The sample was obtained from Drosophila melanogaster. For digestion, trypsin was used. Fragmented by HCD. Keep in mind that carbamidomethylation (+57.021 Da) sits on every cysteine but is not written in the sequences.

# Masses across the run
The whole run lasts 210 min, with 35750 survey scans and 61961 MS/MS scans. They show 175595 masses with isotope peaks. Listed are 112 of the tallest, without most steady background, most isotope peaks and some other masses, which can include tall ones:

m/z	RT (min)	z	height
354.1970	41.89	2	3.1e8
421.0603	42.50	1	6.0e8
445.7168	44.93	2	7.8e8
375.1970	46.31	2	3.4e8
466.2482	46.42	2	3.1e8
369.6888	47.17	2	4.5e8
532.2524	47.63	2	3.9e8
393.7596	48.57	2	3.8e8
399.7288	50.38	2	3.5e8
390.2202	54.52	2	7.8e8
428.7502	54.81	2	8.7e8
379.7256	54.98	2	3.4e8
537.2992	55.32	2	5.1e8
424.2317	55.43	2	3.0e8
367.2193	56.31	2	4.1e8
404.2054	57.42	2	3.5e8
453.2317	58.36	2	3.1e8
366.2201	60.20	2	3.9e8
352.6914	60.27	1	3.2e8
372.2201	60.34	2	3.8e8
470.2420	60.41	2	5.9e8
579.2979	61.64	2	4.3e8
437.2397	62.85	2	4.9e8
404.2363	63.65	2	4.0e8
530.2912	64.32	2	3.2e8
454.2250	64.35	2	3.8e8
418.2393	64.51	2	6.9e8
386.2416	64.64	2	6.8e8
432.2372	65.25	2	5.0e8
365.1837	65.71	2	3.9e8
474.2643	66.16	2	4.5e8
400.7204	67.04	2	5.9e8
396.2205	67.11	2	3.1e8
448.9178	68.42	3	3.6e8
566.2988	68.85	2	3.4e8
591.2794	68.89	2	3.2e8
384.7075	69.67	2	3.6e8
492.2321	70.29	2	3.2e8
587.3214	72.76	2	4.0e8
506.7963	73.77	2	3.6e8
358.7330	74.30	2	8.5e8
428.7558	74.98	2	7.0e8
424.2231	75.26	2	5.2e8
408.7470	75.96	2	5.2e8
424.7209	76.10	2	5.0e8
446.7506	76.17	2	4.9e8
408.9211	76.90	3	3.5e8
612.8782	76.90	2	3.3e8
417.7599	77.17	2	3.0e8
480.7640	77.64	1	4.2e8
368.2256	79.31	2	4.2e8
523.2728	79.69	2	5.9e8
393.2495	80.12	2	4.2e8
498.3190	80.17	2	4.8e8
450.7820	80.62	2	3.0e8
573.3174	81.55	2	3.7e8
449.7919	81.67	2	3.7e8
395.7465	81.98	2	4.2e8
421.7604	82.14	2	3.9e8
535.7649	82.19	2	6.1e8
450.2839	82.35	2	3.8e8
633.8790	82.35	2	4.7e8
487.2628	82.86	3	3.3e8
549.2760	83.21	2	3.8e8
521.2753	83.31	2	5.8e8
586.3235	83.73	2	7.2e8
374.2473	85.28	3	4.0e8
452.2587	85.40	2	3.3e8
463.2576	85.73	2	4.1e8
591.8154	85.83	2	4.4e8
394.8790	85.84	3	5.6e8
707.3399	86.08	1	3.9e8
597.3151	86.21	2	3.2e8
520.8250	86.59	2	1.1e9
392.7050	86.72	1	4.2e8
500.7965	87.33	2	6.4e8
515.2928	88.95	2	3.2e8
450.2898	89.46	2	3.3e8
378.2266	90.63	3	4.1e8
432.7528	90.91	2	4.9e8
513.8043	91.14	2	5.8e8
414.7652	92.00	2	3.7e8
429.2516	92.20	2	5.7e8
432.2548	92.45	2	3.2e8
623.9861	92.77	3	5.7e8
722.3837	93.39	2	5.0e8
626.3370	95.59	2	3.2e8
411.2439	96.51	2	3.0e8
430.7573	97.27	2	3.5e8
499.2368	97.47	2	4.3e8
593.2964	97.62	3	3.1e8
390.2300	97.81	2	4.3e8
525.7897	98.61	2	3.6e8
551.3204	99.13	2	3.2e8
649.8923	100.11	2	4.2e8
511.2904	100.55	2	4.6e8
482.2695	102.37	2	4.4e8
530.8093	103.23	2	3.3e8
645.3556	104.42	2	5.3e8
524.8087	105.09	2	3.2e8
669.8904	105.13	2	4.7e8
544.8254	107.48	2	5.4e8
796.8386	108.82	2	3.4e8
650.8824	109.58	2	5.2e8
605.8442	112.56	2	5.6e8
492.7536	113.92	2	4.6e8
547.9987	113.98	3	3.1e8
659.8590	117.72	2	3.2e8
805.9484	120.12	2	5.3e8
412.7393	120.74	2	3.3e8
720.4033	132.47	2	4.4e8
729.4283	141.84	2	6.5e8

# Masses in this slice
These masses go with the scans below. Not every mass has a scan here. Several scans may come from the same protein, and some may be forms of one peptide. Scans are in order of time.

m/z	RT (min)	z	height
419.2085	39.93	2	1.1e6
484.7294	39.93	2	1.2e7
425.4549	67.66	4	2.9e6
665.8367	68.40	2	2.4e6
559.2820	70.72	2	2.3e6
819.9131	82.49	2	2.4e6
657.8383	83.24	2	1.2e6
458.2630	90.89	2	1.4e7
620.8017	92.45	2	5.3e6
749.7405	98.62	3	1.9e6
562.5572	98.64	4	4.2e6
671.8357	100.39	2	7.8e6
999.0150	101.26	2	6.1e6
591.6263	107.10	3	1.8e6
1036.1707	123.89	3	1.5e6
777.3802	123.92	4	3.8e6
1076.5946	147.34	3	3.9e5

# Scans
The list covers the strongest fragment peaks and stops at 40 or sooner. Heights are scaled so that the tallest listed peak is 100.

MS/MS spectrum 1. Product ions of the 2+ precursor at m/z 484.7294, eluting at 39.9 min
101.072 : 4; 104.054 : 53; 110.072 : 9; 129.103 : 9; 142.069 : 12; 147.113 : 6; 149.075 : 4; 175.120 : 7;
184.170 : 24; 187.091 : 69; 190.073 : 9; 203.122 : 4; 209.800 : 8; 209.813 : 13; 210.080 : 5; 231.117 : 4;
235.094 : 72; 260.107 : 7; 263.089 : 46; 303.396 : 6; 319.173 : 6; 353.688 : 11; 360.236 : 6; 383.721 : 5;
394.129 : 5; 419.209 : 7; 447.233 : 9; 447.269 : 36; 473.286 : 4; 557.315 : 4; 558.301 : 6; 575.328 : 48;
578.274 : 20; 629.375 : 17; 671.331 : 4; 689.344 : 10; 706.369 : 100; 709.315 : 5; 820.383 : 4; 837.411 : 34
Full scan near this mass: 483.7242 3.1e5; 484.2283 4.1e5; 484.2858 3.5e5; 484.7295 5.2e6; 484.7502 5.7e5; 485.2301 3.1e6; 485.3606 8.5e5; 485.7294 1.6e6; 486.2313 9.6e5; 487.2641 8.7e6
Fragment ions:
mz,ion
147.113,y1 +K
360.236,y3 +GR
447.269,y4 +S
575.328,y5 +Q
706.369,y6 +M
353.688,y6++
837.411,y7 +M
419.209,y7++
263.089,b2 +MM
394.129,b3 +M
129.103,y1-H2O
557.315,y5-H2O
558.301,y5-NH3
689.344,y6-NH3
820.383,y7-NH3
235.094,a2
260.107,int. MQ
101.072,immonium Q
104.054,immonium M
Ranked matches: {"MMMQSGRK": "99%"}
Source protein: ADP,ATP carrier protein (sesB, Q26365)

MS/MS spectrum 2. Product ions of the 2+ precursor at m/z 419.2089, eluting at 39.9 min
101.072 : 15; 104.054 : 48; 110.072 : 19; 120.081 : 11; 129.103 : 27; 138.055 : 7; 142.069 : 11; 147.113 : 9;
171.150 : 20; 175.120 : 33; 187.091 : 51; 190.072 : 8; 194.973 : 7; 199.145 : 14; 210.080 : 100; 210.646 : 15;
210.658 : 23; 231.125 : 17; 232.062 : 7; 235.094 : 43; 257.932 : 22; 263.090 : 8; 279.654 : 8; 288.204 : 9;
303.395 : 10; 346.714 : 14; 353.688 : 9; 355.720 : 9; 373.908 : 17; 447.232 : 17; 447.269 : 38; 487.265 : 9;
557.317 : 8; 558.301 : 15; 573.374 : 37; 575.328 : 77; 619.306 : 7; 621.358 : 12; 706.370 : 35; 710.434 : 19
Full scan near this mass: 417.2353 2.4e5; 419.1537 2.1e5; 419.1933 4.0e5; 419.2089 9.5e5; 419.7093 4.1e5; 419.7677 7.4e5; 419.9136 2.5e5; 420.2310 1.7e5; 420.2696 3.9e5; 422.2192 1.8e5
Against scan 1, the neutral mass is about 131.04 Da lighter. The two peak together, so the shorter may have broken off the longer in the ion source. Shared peaks include scan 1's b2, y1, y4, y5, y6 and y6++.
Fragment ions:
mz,ion
147.113,y1 +K
447.269,y4 +SGR
575.328,y5 +Q
706.370,y6 +M
353.688,y6++
263.090,b2 +MM
129.103,y1-H2O
557.317,y5-H2O
558.301,y5-NH3
279.654,y5-NH3++
235.094,a2
101.072,immonium Q
104.054,immonium M
Ranked matches: {"MMQSGRK": "95%"}
Source protein: ADP,ATP carrier protein (sesB, Q26365)

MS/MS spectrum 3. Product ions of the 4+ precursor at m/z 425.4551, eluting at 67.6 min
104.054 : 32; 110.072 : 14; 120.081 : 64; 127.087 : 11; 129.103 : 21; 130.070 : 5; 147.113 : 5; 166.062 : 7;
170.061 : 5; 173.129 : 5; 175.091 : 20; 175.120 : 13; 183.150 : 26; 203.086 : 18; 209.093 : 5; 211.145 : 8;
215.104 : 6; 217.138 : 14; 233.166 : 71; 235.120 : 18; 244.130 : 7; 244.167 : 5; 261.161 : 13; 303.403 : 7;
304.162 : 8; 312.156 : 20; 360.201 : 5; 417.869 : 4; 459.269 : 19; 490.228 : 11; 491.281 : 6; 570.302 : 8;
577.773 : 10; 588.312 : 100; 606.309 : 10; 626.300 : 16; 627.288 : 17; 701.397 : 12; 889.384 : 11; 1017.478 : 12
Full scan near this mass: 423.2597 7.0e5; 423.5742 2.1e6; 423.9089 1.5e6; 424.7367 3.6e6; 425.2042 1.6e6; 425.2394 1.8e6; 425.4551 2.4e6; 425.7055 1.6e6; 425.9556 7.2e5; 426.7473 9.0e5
Fragment ions:
mz,ion
175.120,y1 +R
304.162,y2 +E
490.228,y4 +GE
627.288,y5 +H
889.384,y7 +FD
1017.478,y8 +K
577.773,y9++ +H
626.300,y10++ +P
417.869,y10+++
203.086,b2 +MA
175.091,a2
104.054,immonium M
110.072,immonium H
120.081,immonium F
Ranked matches: {"MAMIPHKFDHGEER at M+1": "99%"}
Source protein: Large ribosomal subunit protein uL1m (mRpL1, Q9VHT5)

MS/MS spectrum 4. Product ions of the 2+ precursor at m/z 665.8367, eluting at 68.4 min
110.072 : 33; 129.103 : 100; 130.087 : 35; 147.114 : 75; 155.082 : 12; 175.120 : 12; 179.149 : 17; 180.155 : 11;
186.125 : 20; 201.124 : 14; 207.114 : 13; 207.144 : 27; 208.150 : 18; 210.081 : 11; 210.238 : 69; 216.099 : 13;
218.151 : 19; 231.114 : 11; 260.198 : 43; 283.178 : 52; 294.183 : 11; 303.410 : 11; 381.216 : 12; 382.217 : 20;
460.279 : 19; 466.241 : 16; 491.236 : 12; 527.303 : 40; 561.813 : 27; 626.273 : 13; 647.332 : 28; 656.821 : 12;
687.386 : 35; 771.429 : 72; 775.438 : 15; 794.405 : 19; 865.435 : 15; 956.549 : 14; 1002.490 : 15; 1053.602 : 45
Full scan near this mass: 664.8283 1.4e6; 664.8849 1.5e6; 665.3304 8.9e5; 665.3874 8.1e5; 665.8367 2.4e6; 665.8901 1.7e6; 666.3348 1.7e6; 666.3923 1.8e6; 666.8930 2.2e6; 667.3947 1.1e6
Fragment ions:
mz,ion
147.114,y1 +K
218.151,y2 +A
865.435,y7
1002.490,y8 +H
216.099,b2 +NT
466.241,b4 +LH
626.273,b5 +C
129.103,y1-H2O
130.087,y1-NH3
201.124,y2-NH3
687.386,y6-H2O
110.072,immonium H
Ranked matches: {"NTLHCW[Oxidation]ATIAK": "70%", "another sequence or form": "30%"}
Source protein: ADP,ATP carrier protein (sesB, Q26365), if the peptide is right

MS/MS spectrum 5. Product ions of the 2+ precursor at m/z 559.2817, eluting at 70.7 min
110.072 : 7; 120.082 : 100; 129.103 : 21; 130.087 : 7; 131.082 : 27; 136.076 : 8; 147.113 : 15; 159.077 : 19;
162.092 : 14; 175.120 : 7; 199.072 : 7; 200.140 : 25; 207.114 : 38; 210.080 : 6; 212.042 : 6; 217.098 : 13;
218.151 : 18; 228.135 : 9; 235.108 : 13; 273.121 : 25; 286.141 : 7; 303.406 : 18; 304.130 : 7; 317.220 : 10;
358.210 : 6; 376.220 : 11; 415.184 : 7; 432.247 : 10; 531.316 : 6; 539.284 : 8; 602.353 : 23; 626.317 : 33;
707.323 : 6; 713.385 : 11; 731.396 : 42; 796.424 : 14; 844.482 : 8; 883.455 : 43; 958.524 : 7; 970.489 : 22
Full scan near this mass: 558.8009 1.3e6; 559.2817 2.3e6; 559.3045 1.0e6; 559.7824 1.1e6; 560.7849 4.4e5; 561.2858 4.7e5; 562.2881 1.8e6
Fragment ions:
mz,ion
147.113,y1 +K
218.151,y2 +A
376.220,y4 +SA
539.284,y5 +Y
626.317,y6 +S
796.424,y8 +GI
883.455,y9 +S
970.489,y10 +S
235.108,b2 +FS
129.103,y1-H2O
130.087,y1-NH3
200.140,y2-H2O
358.210,y4-H2O
217.098,b2-H2O
304.130,b3-H2O
207.114,a2
120.082,immonium F
136.076,immonium Y
Ranked matches: {"FSSGISYSAAK": "99%"}
Source protein: Large ribosomal subunit protein uL1m (mRpL1, Q9VHT5)
Further peaks fit a co-eluting peptide: SANIEAVDVAK [z=2] - b2 159.077, b3 273.121, y3 317.220, y4 432.247, y5 531.316, y6 602.353, y7 731.396, y8 844.482, y9 958.524

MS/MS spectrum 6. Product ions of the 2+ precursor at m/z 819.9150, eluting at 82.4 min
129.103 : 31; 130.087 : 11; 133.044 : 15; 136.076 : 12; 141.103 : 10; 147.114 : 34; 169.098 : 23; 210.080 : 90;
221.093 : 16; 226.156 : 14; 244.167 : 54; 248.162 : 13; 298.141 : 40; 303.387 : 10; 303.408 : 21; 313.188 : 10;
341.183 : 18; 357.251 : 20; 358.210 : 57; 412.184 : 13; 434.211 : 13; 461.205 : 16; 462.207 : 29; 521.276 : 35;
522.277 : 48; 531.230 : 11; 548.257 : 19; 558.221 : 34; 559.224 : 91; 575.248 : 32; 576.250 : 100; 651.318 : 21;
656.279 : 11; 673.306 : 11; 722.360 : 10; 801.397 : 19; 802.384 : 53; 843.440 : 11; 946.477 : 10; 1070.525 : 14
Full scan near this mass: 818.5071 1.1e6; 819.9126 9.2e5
Fragment ions:
mz,ion
147.114,y1 +K
248.162,y2 +T
521.276,y4 +CL
946.477,b9
129.103,y1-H2O
130.087,y1-NH3
133.044,immonium C(cam)
522.277,y4 13C
Ranked matches: {"GGQREFTGLGNCLTK at M+1": "80%", "another sequence or form": "20%"}
Source protein: ADP,ATP carrier protein (sesB, Q26365), if the peptide is right

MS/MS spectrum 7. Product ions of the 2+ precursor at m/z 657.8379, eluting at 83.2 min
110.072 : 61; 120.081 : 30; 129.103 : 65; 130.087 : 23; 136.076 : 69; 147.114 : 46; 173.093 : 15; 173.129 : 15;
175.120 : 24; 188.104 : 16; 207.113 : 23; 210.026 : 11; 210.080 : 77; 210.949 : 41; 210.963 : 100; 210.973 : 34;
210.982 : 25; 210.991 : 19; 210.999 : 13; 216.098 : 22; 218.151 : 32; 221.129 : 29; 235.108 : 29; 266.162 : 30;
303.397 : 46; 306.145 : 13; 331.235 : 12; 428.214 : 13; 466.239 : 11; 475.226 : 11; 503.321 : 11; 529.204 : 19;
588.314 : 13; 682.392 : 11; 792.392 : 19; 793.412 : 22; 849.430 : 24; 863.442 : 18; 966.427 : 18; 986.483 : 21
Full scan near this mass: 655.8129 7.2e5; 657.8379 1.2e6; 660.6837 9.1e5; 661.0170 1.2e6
Fragment ions:
mz,ion
147.114,y1 +K
218.151,y2 +A
331.235,y3 +I
503.321,y5 +AT
849.430,y7 +CW
986.483,y8 +H
216.098,b2 +NT
466.239,b4 +LH
129.103,y1-H2O
130.087,y1-NH3
966.427,b8-H2O
188.104,a2
110.072,immonium H
Ranked matches: {"NTLHCWATIAK": "99%"}
Source protein: ADP,ATP carrier protein (sesB, Q26365)

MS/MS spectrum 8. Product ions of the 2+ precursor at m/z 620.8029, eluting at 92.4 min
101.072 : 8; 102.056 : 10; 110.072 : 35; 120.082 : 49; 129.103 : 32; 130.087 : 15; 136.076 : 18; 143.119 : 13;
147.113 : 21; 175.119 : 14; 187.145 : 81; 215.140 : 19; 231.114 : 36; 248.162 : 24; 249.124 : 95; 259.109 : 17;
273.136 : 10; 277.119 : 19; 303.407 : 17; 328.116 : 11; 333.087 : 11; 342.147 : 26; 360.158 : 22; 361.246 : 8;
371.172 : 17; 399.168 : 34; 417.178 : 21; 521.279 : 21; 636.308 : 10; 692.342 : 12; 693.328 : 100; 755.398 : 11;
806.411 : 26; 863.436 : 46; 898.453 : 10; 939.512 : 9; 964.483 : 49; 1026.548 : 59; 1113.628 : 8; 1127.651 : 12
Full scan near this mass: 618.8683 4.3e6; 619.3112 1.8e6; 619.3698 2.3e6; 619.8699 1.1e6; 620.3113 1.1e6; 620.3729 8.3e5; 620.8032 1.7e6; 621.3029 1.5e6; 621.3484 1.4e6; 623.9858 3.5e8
Fragment ions:
mz,ion
147.113,y1 +K
248.162,y2 +T
361.246,y3 +L
521.279,y4 +C
636.308,y5 +N[Deamidated]
693.328,y6 +G
806.411,y7 +L
863.436,y8 +G
964.483,y9 +T
277.119,b2 +EF
129.103,y1-H2O
130.087,y1-NH3
259.109,b2-H2O
360.158,b3-H2O
417.178,b4-H2O
102.056,a1
249.124,a2
187.145,int. LT-CO
215.140,int. LT
333.087,int. GN[Deamidated]C
120.082,immonium F
Ranked matches: {"EFTGLGN[Deamidated]CLTK": "99%"}
Source protein: ADP,ATP carrier protein (sesB, Q26365)

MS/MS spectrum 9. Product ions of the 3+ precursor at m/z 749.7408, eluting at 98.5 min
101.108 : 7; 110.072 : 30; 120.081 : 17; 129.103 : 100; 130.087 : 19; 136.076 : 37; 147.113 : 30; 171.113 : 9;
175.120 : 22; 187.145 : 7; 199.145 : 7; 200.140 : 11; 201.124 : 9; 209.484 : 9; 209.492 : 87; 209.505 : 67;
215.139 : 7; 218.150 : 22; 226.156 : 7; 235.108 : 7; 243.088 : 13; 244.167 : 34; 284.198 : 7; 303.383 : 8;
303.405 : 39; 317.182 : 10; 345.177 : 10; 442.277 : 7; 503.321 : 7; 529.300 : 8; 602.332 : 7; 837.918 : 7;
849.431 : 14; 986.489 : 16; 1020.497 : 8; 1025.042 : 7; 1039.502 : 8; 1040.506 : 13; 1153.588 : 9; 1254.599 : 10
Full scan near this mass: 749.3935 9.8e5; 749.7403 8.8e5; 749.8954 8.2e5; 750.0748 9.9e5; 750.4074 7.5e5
Relative to scan 7, the neutral mass is about 932.54 Da heavier. Shared peaks include that scan's y1, y2, y5, y7 and y8.
Fragment ions:
mz,ion
147.113,y1 +K
218.150,y2 +A
503.321,y5 +ATI
849.431,y7 +CW
986.489,y8 +H
200.140,b2 +KA
529.300,b5 +TEV
129.103,y1-H2O
130.087,y1-NH3
201.124,y2-NH3
101.108,a1
110.072,immonium H
136.076,immonium Y
Ranked matches: {"KATEVIYKNTLHCWATIAK": "90%"}
Source protein: ADP,ATP carrier protein (sesB, Q26365)

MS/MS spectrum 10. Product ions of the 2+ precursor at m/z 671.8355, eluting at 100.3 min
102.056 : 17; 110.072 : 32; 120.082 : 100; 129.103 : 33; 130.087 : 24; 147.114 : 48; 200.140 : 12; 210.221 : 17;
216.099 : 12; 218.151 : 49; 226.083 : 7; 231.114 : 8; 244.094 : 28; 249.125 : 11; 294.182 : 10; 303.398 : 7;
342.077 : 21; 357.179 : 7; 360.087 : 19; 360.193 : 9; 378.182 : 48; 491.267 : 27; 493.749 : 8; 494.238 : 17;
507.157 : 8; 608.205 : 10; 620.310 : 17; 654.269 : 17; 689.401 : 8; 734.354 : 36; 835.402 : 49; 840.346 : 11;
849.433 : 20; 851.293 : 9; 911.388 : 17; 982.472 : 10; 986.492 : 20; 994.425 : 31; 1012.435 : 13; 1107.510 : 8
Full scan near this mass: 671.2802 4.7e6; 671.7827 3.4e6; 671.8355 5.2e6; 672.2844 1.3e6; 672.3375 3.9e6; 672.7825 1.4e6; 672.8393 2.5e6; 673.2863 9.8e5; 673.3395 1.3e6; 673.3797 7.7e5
Compared with scan 7, the neutral mass is about 28.00 Da heavier. Recurring here: that scan's y1, y2, y7 and y8. Moved by the same mass: that scan's b2 to 244.094, b4 to 494.238.
Fragment ions:
mz,ion
147.114,y1 +K
218.151,y2 +A
689.401,y6
849.433,y7 +C
986.492,y8 +H
493.749,y8++
244.094,b2 +[Formyl]-NT
357.179,b3 +L
494.238,b4 +H
654.269,b5 +C
840.346,b6 +W
911.388,b7 +A
1012.435,b8 +T
129.103,y1-H2O
130.087,y1-NH3
200.140,y2-H2O
226.083,b2-H2O
994.425,b8-H2O
1107.510,b9-H2O
216.099,a2
110.072,immonium H
Ranked matches: {"[Formyl]-NTLHCWATIAK": "85%", "another sequence or form": "15%"}
Source protein: ADP,ATP carrier protein (sesB, Q26365)

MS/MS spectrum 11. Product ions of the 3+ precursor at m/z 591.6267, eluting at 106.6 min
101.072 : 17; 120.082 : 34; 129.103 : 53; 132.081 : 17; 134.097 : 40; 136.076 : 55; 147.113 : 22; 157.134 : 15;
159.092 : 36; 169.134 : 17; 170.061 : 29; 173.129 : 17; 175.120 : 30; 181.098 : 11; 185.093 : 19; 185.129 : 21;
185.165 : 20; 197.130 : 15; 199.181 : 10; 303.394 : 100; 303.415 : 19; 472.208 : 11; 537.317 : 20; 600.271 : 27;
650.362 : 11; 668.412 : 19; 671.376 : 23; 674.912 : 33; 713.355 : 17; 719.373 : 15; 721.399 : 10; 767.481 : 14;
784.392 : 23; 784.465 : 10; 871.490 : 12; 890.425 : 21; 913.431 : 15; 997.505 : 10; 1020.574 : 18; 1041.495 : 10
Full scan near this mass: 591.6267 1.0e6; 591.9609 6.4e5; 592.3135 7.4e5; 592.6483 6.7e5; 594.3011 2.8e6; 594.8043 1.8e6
Fragment ions:
mz,ion
175.120,y1 +R
472.208,y3 +CH
600.271,y4 +Q
713.355,y5 +I
784.392,y6 +A
913.431,y7 +E
1041.495,y8 +Q
101.072,immonium Q
136.076,immonium Y
159.092,immonium W
Ranked matches: {"WPVYSVQEAIQCHR": "99%"}
Source protein: Large ribosomal subunit protein uL1m (mRpL1, Q9VHT5)

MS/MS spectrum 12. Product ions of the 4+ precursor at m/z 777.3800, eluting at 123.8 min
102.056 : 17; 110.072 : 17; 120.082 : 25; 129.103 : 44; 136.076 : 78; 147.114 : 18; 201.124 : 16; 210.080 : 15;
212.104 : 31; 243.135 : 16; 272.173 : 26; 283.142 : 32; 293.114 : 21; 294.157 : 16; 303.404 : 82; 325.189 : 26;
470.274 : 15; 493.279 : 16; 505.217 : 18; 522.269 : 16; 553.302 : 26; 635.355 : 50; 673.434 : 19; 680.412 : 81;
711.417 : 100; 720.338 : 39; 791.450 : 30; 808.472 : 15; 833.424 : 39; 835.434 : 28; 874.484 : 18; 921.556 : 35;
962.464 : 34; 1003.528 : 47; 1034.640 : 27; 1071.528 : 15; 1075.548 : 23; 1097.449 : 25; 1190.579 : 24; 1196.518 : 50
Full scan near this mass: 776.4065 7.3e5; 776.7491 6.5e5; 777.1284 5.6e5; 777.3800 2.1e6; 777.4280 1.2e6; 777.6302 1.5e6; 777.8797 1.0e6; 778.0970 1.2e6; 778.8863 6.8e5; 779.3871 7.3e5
Fragment ions:
mz,ion
147.114,y1 +K
720.338,y6
833.424,y7 +L
962.464,y8 +E
1075.548,y9 +I
1190.579,y10 +D
505.217,b4
1097.449,b9
1196.518,b10 +V
129.103,y1-H2O
102.056,a1
283.142,int. PNA
325.189,int. PLN
493.279,int. PNAPL
553.302,int. PLNLD
110.072,immonium H
136.076,immonium Y
Ranked matches: {"ETHHPSMYNVPNAPLNLDIELNMQAEK at M+1": "85%", "another sequence or form": "15%"}
Source protein: Large ribosomal subunit protein uL1m (mRpL1, Q9VHT5)

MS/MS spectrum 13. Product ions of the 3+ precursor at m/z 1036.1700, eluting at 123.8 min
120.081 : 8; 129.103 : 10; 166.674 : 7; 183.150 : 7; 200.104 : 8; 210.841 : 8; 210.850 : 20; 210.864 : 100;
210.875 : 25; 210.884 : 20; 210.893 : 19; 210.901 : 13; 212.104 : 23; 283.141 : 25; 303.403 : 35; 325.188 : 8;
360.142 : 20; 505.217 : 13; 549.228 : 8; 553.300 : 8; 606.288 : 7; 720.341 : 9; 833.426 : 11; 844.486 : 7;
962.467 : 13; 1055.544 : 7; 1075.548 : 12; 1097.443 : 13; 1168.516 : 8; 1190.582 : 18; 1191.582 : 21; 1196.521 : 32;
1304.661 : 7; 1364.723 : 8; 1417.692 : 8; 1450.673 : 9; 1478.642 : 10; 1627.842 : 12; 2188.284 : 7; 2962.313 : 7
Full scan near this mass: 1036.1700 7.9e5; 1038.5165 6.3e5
Fragment ions:
mz,ion
606.288,y5
720.341,y6 +N
833.426,y7 +L
962.467,y8 +E
1075.548,y9 +I
1190.582,y10 +D
1417.692,y12 +NL
1627.842,y14 +PL
505.217,b4
1097.443,b9
549.228,b9++
1196.521,b10 +V
1478.642,b13 +PNA
129.103,y1-H2O
283.141,int. PNA
325.188,int. PLN
553.300,int. PLNLD
1191.582,y10 13C
Ranked matches: {"ETHHPSMYNVPNAPLNLDIELNMQAEK at M+1": "90%"}
Source protein: Large ribosomal subunit protein uL1m (mRpL1, Q9VHT5)

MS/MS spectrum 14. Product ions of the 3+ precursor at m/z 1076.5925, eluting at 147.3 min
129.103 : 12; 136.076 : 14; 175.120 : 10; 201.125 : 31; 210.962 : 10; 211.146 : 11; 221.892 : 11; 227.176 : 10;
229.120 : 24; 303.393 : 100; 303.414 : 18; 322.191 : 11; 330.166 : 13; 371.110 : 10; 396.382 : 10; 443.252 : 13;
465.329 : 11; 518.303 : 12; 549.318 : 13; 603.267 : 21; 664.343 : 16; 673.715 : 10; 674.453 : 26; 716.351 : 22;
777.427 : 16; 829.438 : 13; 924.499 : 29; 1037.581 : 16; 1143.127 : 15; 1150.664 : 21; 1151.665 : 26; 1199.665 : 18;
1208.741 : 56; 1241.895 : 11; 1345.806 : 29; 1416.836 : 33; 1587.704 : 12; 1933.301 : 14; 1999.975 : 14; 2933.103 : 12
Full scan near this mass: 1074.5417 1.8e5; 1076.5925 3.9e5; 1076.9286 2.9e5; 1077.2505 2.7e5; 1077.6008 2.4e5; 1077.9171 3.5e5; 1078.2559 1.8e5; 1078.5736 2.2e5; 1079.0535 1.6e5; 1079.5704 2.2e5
Fragment ions:
mz,ion
175.120,y1 +R
1208.741,y11
1345.806,y12 +H
1416.836,y13 +A
1143.127,y20++
1199.665,y21++ +L
229.120,b2 +DI
330.166,b3 +T
603.267,b6 +SGE
716.351,b7 +L
829.438,b8 +L
924.499,b9-H2O
201.125,a2
227.176,int. LL
322.191,int. IAH
136.076,immonium Y
Ranked matches: {"DITSGELLLSDYQYVIAHPNILAELVALR at M+1": "90%"}
Source protein: Large ribosomal subunit protein uL1m (mRpL1, Q9VHT5)

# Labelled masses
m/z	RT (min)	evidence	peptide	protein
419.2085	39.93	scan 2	MMQSGRK	sesB
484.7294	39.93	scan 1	MMMQSGRK	sesB
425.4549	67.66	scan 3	MAMIPHKFDHGEER at M+1	mRpL1
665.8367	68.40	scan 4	NTLHCW[Oxidation]ATIAK (uncertain)	sesB, if the peptide is right
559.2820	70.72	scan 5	FSSGISYSAAK	mRpL1
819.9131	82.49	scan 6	GGQREFTGLGNCLTK at M+1 (uncertain)	sesB, if the peptide is right
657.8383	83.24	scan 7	NTLHCWATIAK	sesB
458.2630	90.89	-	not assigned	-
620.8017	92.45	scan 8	EFTGLGN[Deamidated]CLTK	sesB
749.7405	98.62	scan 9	KATEVIYKNTLHCWATIAK	sesB
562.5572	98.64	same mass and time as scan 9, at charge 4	KATEVIYKNTLHCWATIAK	sesB
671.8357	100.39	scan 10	[Formyl]-NTLHCWATIAK	sesB
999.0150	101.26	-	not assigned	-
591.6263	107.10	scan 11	WPVYSVQEAIQCHR	mRpL1
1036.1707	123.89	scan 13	ETHHPSMYNVPNAPLNLDIELNMQAEK at M+1	mRpL1
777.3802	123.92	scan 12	ETHHPSMYNVPNAPLNLDIELNMQAEK at M+1	mRpL1
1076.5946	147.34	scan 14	DITSGELLLSDYQYVIAHPNILAELVALR at M+1	mRpL1

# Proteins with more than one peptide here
- Scans 1, 2, 7, 8, 9 and 10: 5 peptides of ADP,ATP carrier protein (sesB, Q26365). These scans cover residues 167-177 and 252-277 of its 312 residues. Scans 4 and 6 may belong here too.
- Scans 3, 5, 11, 12, 13 and 14: 5 peptides of Large ribosomal subunit protein uL1m (mRpL1, Q9VHT5). These scans cover residues 94-134, 145-158, 189-217 and 243-253 of its 354 residues.